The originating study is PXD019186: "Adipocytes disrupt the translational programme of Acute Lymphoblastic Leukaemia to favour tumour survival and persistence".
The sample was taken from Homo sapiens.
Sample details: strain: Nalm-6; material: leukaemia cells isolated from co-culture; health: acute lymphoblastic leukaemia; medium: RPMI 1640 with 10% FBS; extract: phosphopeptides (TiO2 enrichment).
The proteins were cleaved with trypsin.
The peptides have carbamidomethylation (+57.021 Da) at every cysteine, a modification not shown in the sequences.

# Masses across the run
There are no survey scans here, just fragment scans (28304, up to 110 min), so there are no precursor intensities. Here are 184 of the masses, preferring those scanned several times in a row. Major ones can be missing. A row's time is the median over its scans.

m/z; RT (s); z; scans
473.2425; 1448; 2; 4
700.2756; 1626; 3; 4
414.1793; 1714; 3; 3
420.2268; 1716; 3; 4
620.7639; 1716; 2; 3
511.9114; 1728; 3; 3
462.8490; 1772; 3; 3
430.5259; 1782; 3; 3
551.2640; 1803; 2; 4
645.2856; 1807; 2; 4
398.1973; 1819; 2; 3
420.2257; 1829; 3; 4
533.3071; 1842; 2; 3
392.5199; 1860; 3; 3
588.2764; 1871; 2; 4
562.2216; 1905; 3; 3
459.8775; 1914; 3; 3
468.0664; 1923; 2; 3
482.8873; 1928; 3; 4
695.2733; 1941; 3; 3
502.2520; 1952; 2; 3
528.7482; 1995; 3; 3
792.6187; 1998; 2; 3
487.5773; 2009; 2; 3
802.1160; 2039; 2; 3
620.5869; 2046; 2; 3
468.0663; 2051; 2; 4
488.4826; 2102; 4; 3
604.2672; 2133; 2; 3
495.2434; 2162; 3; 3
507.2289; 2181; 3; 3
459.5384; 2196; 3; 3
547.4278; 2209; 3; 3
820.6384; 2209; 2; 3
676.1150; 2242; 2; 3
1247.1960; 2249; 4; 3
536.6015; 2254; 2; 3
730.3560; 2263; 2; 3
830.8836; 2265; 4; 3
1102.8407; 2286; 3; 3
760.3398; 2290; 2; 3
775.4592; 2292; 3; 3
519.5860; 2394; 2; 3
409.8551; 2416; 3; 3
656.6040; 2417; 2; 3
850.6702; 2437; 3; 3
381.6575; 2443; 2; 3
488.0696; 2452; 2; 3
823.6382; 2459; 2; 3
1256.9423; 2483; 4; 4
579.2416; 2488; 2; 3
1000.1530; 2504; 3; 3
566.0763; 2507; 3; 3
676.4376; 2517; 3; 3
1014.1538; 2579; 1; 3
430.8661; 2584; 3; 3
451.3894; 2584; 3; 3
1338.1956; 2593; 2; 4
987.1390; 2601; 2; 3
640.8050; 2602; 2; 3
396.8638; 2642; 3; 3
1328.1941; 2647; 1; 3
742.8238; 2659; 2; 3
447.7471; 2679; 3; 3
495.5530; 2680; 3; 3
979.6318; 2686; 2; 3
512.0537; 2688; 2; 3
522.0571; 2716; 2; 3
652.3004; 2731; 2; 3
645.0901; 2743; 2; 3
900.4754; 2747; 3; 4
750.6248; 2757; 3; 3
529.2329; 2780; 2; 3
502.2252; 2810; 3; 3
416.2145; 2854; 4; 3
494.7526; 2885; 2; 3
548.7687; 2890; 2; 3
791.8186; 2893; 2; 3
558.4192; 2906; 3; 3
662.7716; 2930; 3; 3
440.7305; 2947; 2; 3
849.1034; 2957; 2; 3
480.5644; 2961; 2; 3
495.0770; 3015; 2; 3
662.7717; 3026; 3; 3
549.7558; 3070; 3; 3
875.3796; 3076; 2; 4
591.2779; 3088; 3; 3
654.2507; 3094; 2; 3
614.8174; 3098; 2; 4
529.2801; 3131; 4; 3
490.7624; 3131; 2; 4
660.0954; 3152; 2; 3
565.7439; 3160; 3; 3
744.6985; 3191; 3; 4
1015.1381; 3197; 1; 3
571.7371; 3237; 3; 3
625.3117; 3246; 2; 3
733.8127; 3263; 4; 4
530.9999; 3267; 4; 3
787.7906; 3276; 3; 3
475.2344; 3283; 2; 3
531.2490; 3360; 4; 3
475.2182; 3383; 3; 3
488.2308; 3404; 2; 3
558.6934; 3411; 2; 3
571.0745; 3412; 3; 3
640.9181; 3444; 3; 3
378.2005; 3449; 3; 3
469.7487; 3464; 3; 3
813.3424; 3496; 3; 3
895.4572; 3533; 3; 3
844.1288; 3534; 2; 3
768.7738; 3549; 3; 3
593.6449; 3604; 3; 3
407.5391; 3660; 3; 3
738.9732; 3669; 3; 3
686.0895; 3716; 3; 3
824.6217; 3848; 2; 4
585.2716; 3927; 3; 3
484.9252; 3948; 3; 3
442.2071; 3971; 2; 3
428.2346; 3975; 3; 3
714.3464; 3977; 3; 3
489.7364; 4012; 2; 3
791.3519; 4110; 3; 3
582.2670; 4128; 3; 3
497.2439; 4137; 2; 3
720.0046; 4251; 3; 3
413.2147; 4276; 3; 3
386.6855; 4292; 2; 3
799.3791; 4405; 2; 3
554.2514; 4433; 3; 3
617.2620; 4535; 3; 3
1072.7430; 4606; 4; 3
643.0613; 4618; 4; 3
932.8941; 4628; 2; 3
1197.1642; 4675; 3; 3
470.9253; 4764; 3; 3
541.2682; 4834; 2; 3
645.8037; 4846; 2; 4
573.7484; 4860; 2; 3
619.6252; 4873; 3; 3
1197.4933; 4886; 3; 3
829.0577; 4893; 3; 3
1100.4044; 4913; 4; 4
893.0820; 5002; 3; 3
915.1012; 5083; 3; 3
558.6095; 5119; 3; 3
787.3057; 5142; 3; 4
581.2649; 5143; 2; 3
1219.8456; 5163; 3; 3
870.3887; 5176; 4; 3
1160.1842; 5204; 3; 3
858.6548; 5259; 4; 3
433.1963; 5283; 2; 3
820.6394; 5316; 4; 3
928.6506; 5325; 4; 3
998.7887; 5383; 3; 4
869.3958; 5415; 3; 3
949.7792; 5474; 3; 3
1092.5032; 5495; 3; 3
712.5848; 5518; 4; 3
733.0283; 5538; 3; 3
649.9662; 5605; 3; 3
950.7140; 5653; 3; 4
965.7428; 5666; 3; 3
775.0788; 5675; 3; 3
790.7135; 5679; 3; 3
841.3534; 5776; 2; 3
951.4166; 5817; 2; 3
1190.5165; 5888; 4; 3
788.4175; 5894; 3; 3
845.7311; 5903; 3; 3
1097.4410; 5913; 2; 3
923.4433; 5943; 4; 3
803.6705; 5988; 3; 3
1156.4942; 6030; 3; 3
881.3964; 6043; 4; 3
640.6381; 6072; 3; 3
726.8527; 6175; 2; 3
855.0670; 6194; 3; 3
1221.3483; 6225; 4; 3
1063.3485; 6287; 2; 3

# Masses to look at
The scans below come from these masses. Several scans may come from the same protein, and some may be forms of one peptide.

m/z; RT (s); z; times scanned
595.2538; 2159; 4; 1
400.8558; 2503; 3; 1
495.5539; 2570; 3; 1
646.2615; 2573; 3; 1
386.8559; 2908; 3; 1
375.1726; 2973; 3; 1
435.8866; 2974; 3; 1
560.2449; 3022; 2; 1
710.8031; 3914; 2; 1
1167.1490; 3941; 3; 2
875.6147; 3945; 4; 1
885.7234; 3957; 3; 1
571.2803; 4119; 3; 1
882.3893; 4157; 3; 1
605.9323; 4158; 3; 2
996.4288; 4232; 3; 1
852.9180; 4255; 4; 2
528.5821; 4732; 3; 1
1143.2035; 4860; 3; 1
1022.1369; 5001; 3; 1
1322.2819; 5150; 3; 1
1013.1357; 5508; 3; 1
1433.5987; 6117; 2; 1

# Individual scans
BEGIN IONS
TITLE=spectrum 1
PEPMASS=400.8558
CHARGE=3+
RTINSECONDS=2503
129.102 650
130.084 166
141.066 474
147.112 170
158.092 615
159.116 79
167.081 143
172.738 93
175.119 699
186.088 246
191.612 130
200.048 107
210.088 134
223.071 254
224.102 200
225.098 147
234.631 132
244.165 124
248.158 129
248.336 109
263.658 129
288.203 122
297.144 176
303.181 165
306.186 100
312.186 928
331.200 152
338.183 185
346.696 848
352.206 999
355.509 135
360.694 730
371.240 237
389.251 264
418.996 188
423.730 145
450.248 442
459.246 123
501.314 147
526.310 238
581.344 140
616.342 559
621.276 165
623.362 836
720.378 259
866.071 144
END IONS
Assignments:
* 175.119 = y1
* 288.203 = y2
* 389.251 = y3
* 526.310 = y4
* 263.658 = y4++
* 623.362 = y5
* 312.186 = y5++
* 186.088 = b2
* 371.240 = y3-H2O
* 303.181 = y5-H2O++
* 346.696 = y6-H3PO4++
* 423.730 = y8-H3PO4++
* 158.092 = a2
Candidate sequences:
- NAAGPS[Phospho]PHTLR | 99%
Protein: Rho GTPase-activating protein 17 (ARHGAP17, Q68EM7)

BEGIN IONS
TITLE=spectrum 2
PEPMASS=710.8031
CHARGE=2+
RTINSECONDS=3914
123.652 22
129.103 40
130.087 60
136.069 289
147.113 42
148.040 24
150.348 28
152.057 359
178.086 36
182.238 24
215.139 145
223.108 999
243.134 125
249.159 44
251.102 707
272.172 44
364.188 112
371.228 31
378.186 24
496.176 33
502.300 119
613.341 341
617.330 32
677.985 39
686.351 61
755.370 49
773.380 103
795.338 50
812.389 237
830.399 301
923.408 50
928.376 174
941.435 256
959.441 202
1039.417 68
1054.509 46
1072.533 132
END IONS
Assignments:
* 147.113 = y1
* 502.300 = y4
* 617.330 = y5
* 928.376 = y8
* 251.102 = b2
* 364.188 = b3
* 129.103 = y1-H2O
* 130.087 = y1-NH3
* 371.228 = y3-NH3
* 686.351 = y6-H3PO4
* 773.380 = y7-H3PO4
* 830.399 = y8-H3PO4
* 959.441 = y9-H3PO4
* 1039.417 = y9-H2O
* 1072.533 = y10-H3PO4
* 223.108 = a2
* 215.139 = int LE-CO
* 243.134 = int LE
Candidate sequences:
- SYLEGSS[Phospho]DNQLK | 80%
- SYLEGS[Phospho]SDNQLK | 15%
Too few site-determining ions to place the modification firmly.
Protein: Probable ATP-dependent RNA helicase DDX20 (DDX20, Q9UHI6)

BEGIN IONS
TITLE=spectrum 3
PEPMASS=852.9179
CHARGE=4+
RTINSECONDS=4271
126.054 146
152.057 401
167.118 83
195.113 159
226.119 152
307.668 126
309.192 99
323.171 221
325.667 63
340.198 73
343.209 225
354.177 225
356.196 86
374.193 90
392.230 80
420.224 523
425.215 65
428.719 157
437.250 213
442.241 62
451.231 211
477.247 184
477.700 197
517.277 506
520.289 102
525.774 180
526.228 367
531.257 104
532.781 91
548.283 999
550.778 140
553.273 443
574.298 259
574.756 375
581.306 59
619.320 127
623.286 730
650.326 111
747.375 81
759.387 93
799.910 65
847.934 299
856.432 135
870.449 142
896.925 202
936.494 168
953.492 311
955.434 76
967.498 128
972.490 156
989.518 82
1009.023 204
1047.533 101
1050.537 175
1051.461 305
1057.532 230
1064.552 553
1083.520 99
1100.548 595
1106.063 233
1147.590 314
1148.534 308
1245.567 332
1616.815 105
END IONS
Assignments:
* 343.209 = y3
* 1051.461 = y9
* 574.756 = y10++
* 1245.567 = y11
* 623.286 = y11++
* 896.925 = y16++
* 425.215 = b4
* 553.273 = b5
* 650.326 = b6
* 747.375 = b7
* 972.490 = b9
* 1100.548 = b10
* 1616.815 = b15
* 856.432 = y8-H3PO4
* 428.719 = y8-H3PO4++
* 953.492 = y9-H3PO4
* 477.247 = y9-H3PO4++
* 1050.537 = y10-H3PO4
* 525.774 = y10-H3PO4++
* 1147.590 = y11-H3PO4
* 574.298 = y11-H3PO4++
* 847.934 = y16-H3PO4++
* 1009.023 = y19-H3PO4++
* 1106.063 = y21-H3PO4++
* 1083.520 = b10-NH3
* 167.118 = int PP-CO
* 195.113 = int PP
* 226.119 = int PQ
* 323.171 = int QPP
* 354.177 = int PQQ
* 420.224 = int QPPP
* 451.231 = int QQPP
* 517.277 = int PPPPQ
* 548.283 = int PPPQQ
Candidate sequences:
- APQQQPPPQQPPPPQPPPQQPPPPPSYS[Phospho]PAR | 80%
- APQQQPPPQQPPPPQPPPQQPPPPPS[Phospho]YSPAR | 20%
Too few site-determining ions to place the modification firmly.
Protein: Heterogeneous nuclear ribonucleoprotein U-like protein 1 (HNRNPUL1, Q9BUJ2)

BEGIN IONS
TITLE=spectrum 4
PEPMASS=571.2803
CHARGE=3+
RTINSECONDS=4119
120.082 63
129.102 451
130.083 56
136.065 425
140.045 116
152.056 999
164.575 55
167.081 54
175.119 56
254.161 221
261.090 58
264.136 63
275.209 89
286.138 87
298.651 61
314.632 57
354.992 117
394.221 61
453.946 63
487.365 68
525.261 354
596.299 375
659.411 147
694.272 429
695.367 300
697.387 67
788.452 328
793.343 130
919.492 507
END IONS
Assignments:
* 275.209 = y2
* 487.365 = y4
* 659.411 = y6
* 788.452 = y7
* 919.492 = y8
* 254.161 = b2
* 694.272 = b6
* 793.343 = b7
* 129.102 = y1-H2O
* 394.221 = b4-H3PO4
* 525.261 = b5-H3PO4
* 596.299 = b6-H3PO4
* 298.651 = b6-H3PO4++
* 695.367 = b7-H3PO4
* 261.090 = int ME
* 286.138 = int GDL
Candidate sequences:
- RPAS[Phospho]MAVMEGDLVKK | 99%
Protein: Rho GTPase-activating protein 17 (ARHGAP17, Q68EM7)

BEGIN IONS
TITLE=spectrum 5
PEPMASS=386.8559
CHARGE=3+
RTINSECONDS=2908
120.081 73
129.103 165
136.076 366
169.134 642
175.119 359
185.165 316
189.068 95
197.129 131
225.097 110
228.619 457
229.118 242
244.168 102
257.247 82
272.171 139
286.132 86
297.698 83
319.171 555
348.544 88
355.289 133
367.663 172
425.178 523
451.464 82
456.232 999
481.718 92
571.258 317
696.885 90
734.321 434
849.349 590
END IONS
Assignments:
* 175.119 = y1
* 319.171 = y3
* 456.232 = y4
* 228.619 = y4++
* 571.258 = y5
* 286.132 = y5++
* 734.321 = y6
* 367.663 = y6++
* 849.349 = y7
* 425.178 = y7++
* 481.718 = y8++
* 197.129 = b2
* 169.134 = a2
* 229.118 = int LD
* 136.076 = imm(Y)
Candidate sequences:
- PVLDYDHGSR | 99%
Protein: Matrin-3 (MATR3, P43243)

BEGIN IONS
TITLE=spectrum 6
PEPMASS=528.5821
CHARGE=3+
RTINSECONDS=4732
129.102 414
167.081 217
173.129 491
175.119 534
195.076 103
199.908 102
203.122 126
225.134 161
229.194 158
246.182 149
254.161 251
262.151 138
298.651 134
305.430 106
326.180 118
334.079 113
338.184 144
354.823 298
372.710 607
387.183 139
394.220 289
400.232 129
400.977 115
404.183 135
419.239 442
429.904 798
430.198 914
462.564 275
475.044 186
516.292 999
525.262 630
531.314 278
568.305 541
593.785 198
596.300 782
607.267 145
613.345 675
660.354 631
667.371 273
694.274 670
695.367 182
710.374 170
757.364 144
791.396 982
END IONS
Against scan 4, this peptide measures about 128.09 Da lighter. The peaks in common include that scan's b2 and b6. Shifted by that mass: that scan's y6 to 531.314 (y5 here), y7 to 660.354 (y6 here), y8 to 791.396 (y7 here).
Assignments:
* 246.182 = y2
* 531.314 = y5
* 660.354 = y6
* 791.396 = y7
* 254.161 = b2
* 694.274 = b6
* 129.102 = y1-H2O
* 394.220 = b4-H3PO4
* 525.262 = b5-H3PO4
* 596.300 = b6-H3PO4
* 298.651 = b6-H3PO4++
* 695.367 = b7-H3PO4
Candidate sequences:
- RPAS[Phospho]MAVMEGDLVK | 99%
Protein: Rho GTPase-activating protein 17 (ARHGAP17, Q68EM7)

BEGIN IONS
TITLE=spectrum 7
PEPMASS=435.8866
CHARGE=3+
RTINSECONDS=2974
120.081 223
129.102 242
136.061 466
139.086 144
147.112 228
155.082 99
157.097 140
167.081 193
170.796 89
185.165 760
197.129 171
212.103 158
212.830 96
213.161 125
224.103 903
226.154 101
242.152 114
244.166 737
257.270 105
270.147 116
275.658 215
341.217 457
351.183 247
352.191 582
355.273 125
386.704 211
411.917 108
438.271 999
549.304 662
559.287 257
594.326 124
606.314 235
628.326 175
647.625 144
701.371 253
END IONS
Assignments:
* 147.112 = y1
* 244.166 = y2
* 438.271 = y4
* 213.161 = b2
* 341.217 = b4
* 129.102 = y1-H2O
* 226.154 = y2-H2O
* 594.326 = y6-H3PO4
* 185.165 = a2
Candidate sequences:
- LVGATATSS[Phospho]PPPK | 55%
- LVGATATS[Phospho]SPPPK | 25%
- LVGATAT[Phospho]SSPPPK | 10%
Too few site-determining ions to place the modification firmly.
Protein: UAP56-interacting factor (FYTTD1, Q96QD9)

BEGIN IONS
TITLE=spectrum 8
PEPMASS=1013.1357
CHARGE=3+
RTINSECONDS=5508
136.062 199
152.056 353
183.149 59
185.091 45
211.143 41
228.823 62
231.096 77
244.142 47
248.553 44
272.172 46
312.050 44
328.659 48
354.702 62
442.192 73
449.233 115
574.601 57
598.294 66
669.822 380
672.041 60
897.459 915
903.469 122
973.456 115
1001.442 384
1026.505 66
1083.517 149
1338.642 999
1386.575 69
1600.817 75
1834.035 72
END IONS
Assignments:
* 272.172 = y2
* 897.459 = y9
* 449.233 = y9++
* 1026.505 = y10
* 1083.517 = y11
* 1338.642 = y14
* 669.822 = y14++
* 244.142 = b2
* 1001.442 = b9
* 903.469 = b9-H3PO4
* 973.456 = a9
* 183.149 = int PL-CO
* 211.143 = int PL
* 231.096 = int TE
* 442.192 = int PGTGE
Candidate sequences:
- RSS[Phospho]LGLSGYPLTEEEPGTGEPGPGGPYPR | 35%
- RSSLGLS[Phospho]GYPLTEEEPGTGEPGPGGPYPR | 35%
- RS[Phospho]SLGLSGYPLTEEEPGTGEPGPGGPYPR | 20%
Too few site-determining ions to place the modification firmly.
Protein: EF-hand calcium-binding domain-containing protein 4B (CRACR2A, Q9BSW2)

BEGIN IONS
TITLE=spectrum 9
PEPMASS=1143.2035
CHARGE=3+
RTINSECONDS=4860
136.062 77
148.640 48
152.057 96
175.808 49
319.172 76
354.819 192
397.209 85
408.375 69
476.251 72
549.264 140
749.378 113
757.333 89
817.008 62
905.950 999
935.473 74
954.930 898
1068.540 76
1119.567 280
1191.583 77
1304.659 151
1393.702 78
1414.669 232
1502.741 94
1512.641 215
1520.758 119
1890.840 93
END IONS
Assignments:
* 319.172 = y3
* 549.264 = y5
* 749.378 = y7
* 935.473 = y9
* 1119.567 = y11
* 1512.641 = y14
* 954.930 = y18++
* 476.251 = b4
* 1191.583 = b12
* 1304.659 = b13
* 1414.669 = y14-H3PO4
* 1890.840 = y18-H2O
* 905.950 = y18-H3PO4++
* 397.209 = int TPPT
Candidate sequences:
- KAEFPSSGSNSVLNTPPTTPES[Phospho]PSSVTVTEGSR | 90%
Protein: AT-rich interactive domain-containing protein 4B (ARID4B, Q4LE39)

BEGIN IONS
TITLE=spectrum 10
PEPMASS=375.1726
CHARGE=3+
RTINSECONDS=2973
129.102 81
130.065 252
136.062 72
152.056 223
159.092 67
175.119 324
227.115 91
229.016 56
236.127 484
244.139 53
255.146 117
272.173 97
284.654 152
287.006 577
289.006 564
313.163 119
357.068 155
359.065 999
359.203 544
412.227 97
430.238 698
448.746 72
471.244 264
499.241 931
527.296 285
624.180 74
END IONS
Assignments:
* 175.119 = y1
* 272.173 = y2
* 359.203 = y3
* 430.238 = y4
* 527.296 = y5
* 244.139 = b2
* 255.146 = y2-NH3
* 412.227 = y4-H2O
* 227.115 = b2-NH3
* 313.163 = b3-H3PO4
* 499.241 = b4-H3PO4
* 159.092 = imm(W)
Candidate sequences:
- SRS[Phospho]WPASPR | 95%
Protein: Prostate tumor-overexpressed gene 1 protein (PTOV1, Q86YD1)

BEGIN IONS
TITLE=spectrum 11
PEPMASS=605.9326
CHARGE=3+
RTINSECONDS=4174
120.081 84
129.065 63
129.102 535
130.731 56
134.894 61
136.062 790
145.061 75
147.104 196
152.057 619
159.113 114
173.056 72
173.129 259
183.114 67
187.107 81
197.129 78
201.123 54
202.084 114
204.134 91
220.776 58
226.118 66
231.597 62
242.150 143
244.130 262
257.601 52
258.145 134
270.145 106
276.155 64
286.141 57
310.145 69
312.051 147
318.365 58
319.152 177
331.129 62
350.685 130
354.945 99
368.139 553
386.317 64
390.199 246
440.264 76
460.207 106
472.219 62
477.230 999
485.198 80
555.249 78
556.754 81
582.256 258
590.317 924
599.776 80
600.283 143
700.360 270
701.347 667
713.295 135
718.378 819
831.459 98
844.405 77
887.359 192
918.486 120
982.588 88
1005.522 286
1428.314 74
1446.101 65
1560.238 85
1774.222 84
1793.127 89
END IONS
Assignments:
* 276.155 = y2
* 390.199 = y3
* 477.230 = y4
* 590.317 = y5
* 718.378 = y6
* 831.459 = y7
* 918.486 = y8
* 1005.522 = y9
* 173.056 = b2
* 129.102 = y1-H2O
* 258.145 = y2-H2O
* 460.207 = y4-NH3
* 700.360 = y6-H2O
* 701.347 = y6-NH3
* 350.685 = y6-H2O++
* 485.198 = b5-H3PO4
* 582.256 = b6-H3PO4
* 713.295 = b7-H3PO4
* 887.359 = b9-H3PO4
* 145.061 = a2
* 173.129 = int SL-CO
* 183.114 = int SL-H2O
* 201.123 = int SL
* 202.084 = int SN
* 242.150 = int LQ
* 244.130 = int DK
Candidate sequences:
- DGDKS[Phospho]PMSSLQISNEK | 99%
Protein: Death domain-associated protein 6 (DAXX, Q9UER7)

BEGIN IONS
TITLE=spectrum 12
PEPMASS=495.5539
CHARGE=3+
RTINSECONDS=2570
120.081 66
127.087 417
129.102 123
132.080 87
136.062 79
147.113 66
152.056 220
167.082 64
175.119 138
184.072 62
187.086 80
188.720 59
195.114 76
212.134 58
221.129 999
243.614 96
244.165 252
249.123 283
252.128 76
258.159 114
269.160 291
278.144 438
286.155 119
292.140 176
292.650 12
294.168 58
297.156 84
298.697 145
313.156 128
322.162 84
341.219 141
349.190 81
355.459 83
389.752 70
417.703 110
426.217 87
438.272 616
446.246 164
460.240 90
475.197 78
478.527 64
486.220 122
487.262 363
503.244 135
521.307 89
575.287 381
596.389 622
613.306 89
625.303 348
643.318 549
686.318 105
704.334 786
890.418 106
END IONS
Assignments: nothing assigned
Candidate sequences: no reliable match

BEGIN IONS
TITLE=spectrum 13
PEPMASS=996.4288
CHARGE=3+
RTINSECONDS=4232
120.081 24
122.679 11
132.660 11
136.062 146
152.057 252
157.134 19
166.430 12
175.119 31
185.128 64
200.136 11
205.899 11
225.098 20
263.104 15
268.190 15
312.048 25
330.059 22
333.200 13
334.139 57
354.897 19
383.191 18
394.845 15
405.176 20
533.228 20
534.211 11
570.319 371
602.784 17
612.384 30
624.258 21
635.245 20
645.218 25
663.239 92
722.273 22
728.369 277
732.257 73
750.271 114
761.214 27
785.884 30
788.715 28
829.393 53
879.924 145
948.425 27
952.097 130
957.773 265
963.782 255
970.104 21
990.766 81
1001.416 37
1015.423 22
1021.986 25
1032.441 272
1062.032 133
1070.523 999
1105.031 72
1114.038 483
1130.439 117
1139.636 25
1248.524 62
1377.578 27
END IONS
Assignments:
* 175.119 = y1
* 612.384 = y5
* 1139.636 = y10
* 570.319 = y10++
* 728.369 = y13++
* 785.884 = y14++
* 829.393 = y15++
* 879.924 = y16++
* 1070.523 = y20++
* 1114.038 = y21++
* 761.214 = b6
* 1105.031 = y21-H2O++
* 663.239 = b6-H3PO4
* 750.271 = b7-H3PO4
* 963.782 = precursor-H3PO4+++
* 990.766 = precursor-NH3+++
* 225.098 = int HS
Candidate sequences:
- [Gln->pyro-Glu]-QS[Phospho]SEEHSPNGLTSDNSDGQGERPLNLR | 45%
- [Gln->pyro-Glu]-QSS[Phospho]EEHSPNGLTSDNSDGQGERPLNLR | 45%
Too few site-determining ions to place the modification firmly.
Protein: NGFI-A-binding protein 1 (NAB1, Q13506)

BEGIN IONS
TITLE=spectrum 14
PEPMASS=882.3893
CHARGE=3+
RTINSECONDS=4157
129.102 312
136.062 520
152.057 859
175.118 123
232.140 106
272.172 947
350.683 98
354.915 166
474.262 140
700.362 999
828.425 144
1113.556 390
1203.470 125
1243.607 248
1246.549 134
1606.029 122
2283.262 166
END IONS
Assignments:
* 175.118 = y1
* 232.140 = y2
* 474.262 = y4
* 700.362 = y6
* 350.683 = y6++
* 828.425 = y7
* 1243.607 = y11
* 1203.470 = b11
Candidate sequences:
- DNQHQGSYSEGAQMNGIQPEEIGR | 90%
Protein: General vesicular transport factor p115 (USO1, O60763)

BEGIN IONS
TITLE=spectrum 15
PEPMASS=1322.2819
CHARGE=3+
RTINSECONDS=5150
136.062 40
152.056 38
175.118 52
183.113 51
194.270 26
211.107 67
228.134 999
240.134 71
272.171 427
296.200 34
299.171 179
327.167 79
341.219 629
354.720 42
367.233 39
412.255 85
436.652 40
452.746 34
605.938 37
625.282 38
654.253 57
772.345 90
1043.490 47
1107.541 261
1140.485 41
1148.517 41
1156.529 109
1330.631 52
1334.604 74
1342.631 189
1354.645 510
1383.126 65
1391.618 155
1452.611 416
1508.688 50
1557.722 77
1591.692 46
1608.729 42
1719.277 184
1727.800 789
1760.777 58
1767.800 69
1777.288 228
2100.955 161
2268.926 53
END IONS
Assignments:
* 175.118 = y1
* 272.171 = y2
* 654.253 = y5
* 1140.485 = y10
* 1452.611 = y13
* 1391.618 = y26++
* 1777.288 = y34++
* 228.134 = b2
* 341.219 = b3
* 412.255 = b4
* 1156.529 = y11-H3PO4
* 1354.645 = y13-H3PO4
* 2100.955 = y19-H2O
* 1148.517 = y21-NH3++
* 1334.604 = y25-NH3++
* 1342.631 = y26-H3PO4++
* 1383.126 = y26-NH3++
* 1608.729 = y31-H3PO4++
* 211.107 = b2-NH3
* 240.134 = int APA
* 299.171 = int NLA
Candidate sequences:
- LNLAPAATTSNEPSGNNPPTHLSLDPTNAENTASQS[Phospho]PR | 80%
- LNLAPAATTSNEPSGNNPPTHLSLDPTNAENTAS[Phospho]QSPR | 10%
Too few site-determining ions to place the modification firmly.
Protein: Death domain-associated protein 6 (DAXX, Q9UER7)

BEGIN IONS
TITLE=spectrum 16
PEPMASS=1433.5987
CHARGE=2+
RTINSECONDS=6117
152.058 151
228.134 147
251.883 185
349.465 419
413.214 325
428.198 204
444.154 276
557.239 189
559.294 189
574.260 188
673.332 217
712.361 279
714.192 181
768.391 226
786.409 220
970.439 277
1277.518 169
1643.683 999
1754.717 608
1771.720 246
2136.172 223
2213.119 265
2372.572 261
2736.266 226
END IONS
Assignments:
* 413.214 = y3
* 712.361 = y6
* 970.439 = y8
* 228.134 = b2
* 673.332 = b7
* 786.409 = b8
Candidate sequences:
- VQSGMGLILQGYES[Phospho]GS[Phospho]EEEGEIHEK | 35%
- VQSGMGLILQGY[Phospho]ES[Phospho]GSEEEGEIHEK | 30%
- VQSGMGLILQGY[Phospho]ESGS[Phospho]EEEGEIHEK | 20%
Too few site-determining ions to place the modification firmly.
Protein: Serine/threonine-protein kinase PRP4 homolog (PRP4K, Q13523)

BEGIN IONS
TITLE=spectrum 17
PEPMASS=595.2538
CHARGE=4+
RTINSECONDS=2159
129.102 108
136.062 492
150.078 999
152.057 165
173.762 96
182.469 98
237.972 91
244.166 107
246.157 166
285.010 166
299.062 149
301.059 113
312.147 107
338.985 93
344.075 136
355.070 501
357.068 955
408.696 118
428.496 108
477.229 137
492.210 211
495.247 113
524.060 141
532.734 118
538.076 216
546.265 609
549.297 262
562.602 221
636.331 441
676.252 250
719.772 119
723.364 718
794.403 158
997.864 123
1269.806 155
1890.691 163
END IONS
Assignments:
* 549.297 = y5
* 636.331 = y6
* 723.364 = y7
* 794.403 = y8
* 477.229 = b4-H3PO4
* 676.252 = b12-H2O++
* 719.772 = b13-H2O++
Candidate sequences:
- NRHS[Phospho]PDHPGM[Oxidation]GSSQASSSSSLR | 35%
- NRHSPDHPGM[Oxidation]GSS[Phospho]QASSSSSLR | 10%
- NRHSPDHPGM[Oxidation]GS[Phospho]SQASSSSSLR | 10%
- something unlisted | 45%
Too few site-determining ions to place the modification firmly.
Protein: Mediator of RNA polymerase II transcription subunit 19 (MED19, A0JLT2), if the peptide is right

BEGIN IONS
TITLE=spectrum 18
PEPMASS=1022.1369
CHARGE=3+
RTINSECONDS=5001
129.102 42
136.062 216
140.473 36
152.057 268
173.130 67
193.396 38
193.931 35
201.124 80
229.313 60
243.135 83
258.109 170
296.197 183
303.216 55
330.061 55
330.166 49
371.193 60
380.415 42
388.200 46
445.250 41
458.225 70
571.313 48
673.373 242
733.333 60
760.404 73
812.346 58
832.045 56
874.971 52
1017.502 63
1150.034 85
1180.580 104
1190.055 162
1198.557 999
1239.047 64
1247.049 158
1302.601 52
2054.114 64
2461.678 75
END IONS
Assignments:
* 673.373 = y6
* 760.404 = y7
* 1017.502 = y9
* 1180.580 = y10
* 201.124 = b2
* 571.313 = b5
* 129.102 = y1-H2O
* 388.200 = y3-H2O
* 1150.034 = y21-H3PO4++
* 1198.557 = y22-H3PO4++
* 1239.047 = y22-NH3++
* 1302.601 = y23-H2O++
* 296.197 = b3-H2O
* 173.130 = a2
* 243.135 = int LE
* 258.109 = int EQ
* 330.166 = int SLE
* 371.193 = int LEQ
* 458.225 = int SLEQ
Candidate sequences:
- ISLEQPPNGSDT[Phospho]PNPEKYQESPGIQMK | 65%
- ISLEQPPNGS[Phospho]DTPNPEKYQESPGIQMK | 25%
Too few site-determining ions to place the modification firmly.
Protein: Probable ATP-dependent RNA helicase DDX20 (DDX20, Q9UHI6)

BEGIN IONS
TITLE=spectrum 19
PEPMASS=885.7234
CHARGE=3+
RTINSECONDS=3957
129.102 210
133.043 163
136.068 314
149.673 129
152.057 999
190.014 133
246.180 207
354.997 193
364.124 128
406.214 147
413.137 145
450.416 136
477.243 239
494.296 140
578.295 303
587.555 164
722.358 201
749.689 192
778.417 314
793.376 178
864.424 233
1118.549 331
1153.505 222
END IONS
Assignments:
* 246.180 = y2
* 406.214 = y3
* 477.243 = y4
* 578.295 = y5
* 778.417 = y7
* 722.358 = b7
* 793.376 = b8
* 864.424 = b9
* 1153.505 = b12
* 1118.549 = y11-H3PO4
* 133.043 = imm(C(cam))
Candidate sequences:
- KGGSYTQAASSDSAQGS[Phospho]DVSLTACKV | 65%
- KGGSYTQAASSDS[Phospho]AQGSDVSLTACKV | 10%
- KGGSYTQAASSDSAQGSDVS[Phospho]LTACKV | 10%
- something unlisted | 15%
Too few site-determining ions to place the modification firmly.
Protein: HLA class I histocompatibility antigen, A alpha chain (HLA-A, P04439)

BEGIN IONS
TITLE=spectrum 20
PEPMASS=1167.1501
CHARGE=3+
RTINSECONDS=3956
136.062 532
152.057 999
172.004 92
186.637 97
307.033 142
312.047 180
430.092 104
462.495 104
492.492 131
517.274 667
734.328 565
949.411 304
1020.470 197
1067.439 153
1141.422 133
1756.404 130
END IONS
Assignments:
* 517.274 = y5
* 734.328 = y7
* 949.411 = y9
* 1020.470 = y10
Candidate sequences:
- LQGTSSHSADT[Phospho]PEASLDSGEGPSGMASQGCPSASR | 15%
- LQGTS[Phospho]SHSADTPEASLDSGEGPSGMASQGCPSASR | 10%
- LQGTSS[Phospho]HSADTPEASLDSGEGPSGMASQGCPSASR | 5%
- LQGTSSHS[Phospho]ADTPEASLDSGEGPSGMASQGCPSASR | 5%
- something unlisted | 65%
Too few site-determining ions to place the modification firmly.
Protein: Death domain-associated protein 6 (DAXX, Q9UER7), if the peptide is right

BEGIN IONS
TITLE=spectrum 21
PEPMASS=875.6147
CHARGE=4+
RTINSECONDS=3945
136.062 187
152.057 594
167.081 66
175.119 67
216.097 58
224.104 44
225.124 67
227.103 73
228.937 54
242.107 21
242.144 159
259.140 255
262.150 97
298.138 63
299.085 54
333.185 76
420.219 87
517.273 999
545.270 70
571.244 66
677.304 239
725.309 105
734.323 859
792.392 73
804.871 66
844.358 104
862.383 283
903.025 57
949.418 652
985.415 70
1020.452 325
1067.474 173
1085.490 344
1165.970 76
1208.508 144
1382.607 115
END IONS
Assignments:
* 175.119 = y1
* 262.150 = y2
* 333.185 = y3
* 420.219 = y4
* 517.273 = y5
* 259.140 = y5++
* 677.304 = y6
* 734.323 = y7
* 862.383 = y8
* 949.418 = y9
* 1020.452 = y10
* 1208.508 = y12
* 725.309 = y15++
* 1085.490 = b11
* 1382.607 = b14
* 225.124 = b2-NH3
* 1067.474 = b11-H2O
* 1165.970 = b24-H2O++
* 216.097 = int SQ
* 227.103 = int PE
* 298.138 = int PEA
Candidate sequences:
- LQGTSSHSADTPEASLDS[Phospho]GEGPSGMASQGCPSASR | 40%
- LQGTSSHSADTPEAS[Phospho]LDSGEGPSGMASQGCPSASR | 35%
- LQGTSSHSADTPEASLDSGEGPS[Phospho]GMASQGCPSASR | 5%
- something unlisted | 20%
Too few site-determining ions to place the modification firmly.
Protein: Death domain-associated protein 6 (DAXX, Q9UER7), if the peptide is right

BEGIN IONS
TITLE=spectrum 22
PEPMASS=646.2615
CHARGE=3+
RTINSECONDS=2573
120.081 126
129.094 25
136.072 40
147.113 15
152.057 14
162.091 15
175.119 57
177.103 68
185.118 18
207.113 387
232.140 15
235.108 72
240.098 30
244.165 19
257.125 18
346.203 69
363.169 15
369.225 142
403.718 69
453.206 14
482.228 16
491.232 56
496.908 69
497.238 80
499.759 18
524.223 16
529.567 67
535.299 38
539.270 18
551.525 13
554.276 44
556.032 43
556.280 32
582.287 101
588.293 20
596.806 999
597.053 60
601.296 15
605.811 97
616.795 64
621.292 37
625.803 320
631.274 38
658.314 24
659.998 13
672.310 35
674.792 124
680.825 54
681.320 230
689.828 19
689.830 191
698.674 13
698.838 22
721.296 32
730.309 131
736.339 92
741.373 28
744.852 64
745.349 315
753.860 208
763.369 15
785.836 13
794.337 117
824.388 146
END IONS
Assignments:
* 175.119 = y1
* 232.140 = y2
* 554.276 = y5
* 235.108 = b2
* 363.169 = b3
* 491.232 = b4
* 631.274 = y11-H3PO4++
* 674.792 = y12-H3PO4++
* 207.113 = a2
* 120.081 = imm(F)
Candidate sequences:
- SFQQSS[Phospho]LSRDS[Phospho]QGHGR | 40%
- SFQQSS[Phospho]LS[Phospho]RDSQGHGR | 20%
- SFQQSSLS[Phospho]RDS[Phospho]QGHGR | 20%
- something unlisted | 20%
Too few site-determining ions to place the modification firmly.
Protein: Matrin-3 (MATR3, P43243), if the peptide is right

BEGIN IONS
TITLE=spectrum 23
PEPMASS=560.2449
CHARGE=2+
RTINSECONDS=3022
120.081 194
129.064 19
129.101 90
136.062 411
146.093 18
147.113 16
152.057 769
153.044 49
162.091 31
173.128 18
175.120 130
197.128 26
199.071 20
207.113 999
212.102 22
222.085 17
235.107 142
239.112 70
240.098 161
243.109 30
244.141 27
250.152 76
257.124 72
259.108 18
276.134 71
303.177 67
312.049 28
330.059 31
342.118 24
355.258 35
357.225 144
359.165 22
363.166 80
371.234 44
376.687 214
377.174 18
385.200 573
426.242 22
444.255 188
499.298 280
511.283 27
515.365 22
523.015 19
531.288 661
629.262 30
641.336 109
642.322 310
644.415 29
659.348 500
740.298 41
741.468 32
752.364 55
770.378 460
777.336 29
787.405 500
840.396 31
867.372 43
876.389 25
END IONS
Assignments:
* 175.120 = y1
* 342.118 = y2
* 629.262 = y5
* 235.107 = b2
* 363.166 = b3
* 244.141 = y2-H3PO4
* 357.225 = y3-H3PO4
* 444.255 = y4-H3PO4
* 531.288 = y5-H3PO4
* 659.348 = y6-H3PO4
* 740.298 = y6-NH3
* 787.405 = y7-H3PO4
* 867.372 = y7-H2O
* 207.113 = a2
* 257.124 = int QQ
* 276.134 = int FQ
* 120.081 = imm(F)
Candidate sequences:
- SFQQSSLS[Phospho]R | 98%
Protein: Matrin-3 (MATR3, P43243)

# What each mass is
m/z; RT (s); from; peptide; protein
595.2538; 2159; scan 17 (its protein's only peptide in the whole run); NRHS[Phospho]PDHPGM[Oxidation]GSSQASSSSSLR (only a guess); MED19, if the peptide is right (rests on one peptide)
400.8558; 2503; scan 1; NAAGPS[Phospho]PHTLR; ARHGAP17
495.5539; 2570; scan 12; unknown; -
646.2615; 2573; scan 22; SFQQSS[Phospho]LSRDS[Phospho]QGHGR (only a guess); MATR3, if the peptide is right
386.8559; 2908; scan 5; PVLDYDHGSR; MATR3
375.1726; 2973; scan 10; SRS[Phospho]WPASPR; PTOV1
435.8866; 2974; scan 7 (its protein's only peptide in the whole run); LVGATATSS[Phospho]PPPK (site uncertain); FYTTD1 (rests on one peptide)
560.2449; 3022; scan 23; SFQQSSLS[Phospho]R; MATR3
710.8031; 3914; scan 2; SYLEGSS[Phospho]DNQLK (site uncertain); DDX20
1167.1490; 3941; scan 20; LQGTSSHSADT[Phospho]PEASLDSGEGPSGMASQGCPSASR (only a guess); DAXX, if the peptide is right
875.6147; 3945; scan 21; LQGTSSHSADTPEASLDS[Phospho]GEGPSGMASQGCPSASR (only a guess); DAXX, if the peptide is right
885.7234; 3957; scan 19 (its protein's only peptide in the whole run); KGGSYTQAASSDSAQGS[Phospho]DVSLTACKV (site uncertain); HLA-A (rests on one peptide)
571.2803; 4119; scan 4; RPAS[Phospho]MAVMEGDLVKK; ARHGAP17
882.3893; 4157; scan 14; DNQHQGSYSEGAQMNGIQPEEIGR; USO1
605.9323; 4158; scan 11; DGDKS[Phospho]PMSSLQISNEK; DAXX
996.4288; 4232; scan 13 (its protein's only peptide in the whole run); [Gln->pyro-Glu]-QS[Phospho]SEEHSPNGLTSDNSDGQGERPLNLR (site uncertain); NAB1 (rests on one peptide)
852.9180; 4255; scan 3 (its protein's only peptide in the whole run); APQQQPPPQQPPPPQPPPQQPPPPPSYS[Phospho]PAR (site uncertain); HNRNPUL1 (rests on one peptide)
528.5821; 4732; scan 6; RPAS[Phospho]MAVMEGDLVK; ARHGAP17
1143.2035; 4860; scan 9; KAEFPSSGSNSVLNTPPTTPES[Phospho]PSSVTVTEGSR; ARID4B
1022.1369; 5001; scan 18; ISLEQPPNGSDT[Phospho]PNPEKYQESPGIQMK (site uncertain); DDX20
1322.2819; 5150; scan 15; LNLAPAATTSNEPSGNNPPTHLSLDPTNAENTASQS[Phospho]PR (site uncertain); DAXX
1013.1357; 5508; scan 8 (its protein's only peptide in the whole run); RSS[Phospho]LGLSGYPLTEEEPGTGEPGPGGPYPR (site uncertain); CRACR2A (rests on one peptide)
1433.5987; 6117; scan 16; VQSGMGLILQGYES[Phospho]GS[Phospho]EEEGEIHEK (site uncertain); PRP4K

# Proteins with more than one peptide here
- Scans 1, 4 and 6: 3 peptides of Rho GTPase-activating protein 17 (ARHGAP17, Q68EM7). These scans cover residues 481-495 and 620-630 of its 881 residues.
- Scans 2 and 18: 2 peptides of Probable ATP-dependent RNA helicase DDX20 (DDX20, Q9UHI6). These scans cover residues 672-683 and 694-720 of its 824 residues.
- Scans 5 and 23: 2 peptides of Matrin-3 (MATR3, P43243). These scans cover residues 4-12 and 198-207 of its 847 residues. Scan 22 may belong here too.
- Scans 11 and 15: 2 peptides of Death domain-associated protein 6 (DAXX, Q9UER7). These scans cover residues 143-180 and 491-506 of its 740 residues. Scans 20 and 21 may belong here too.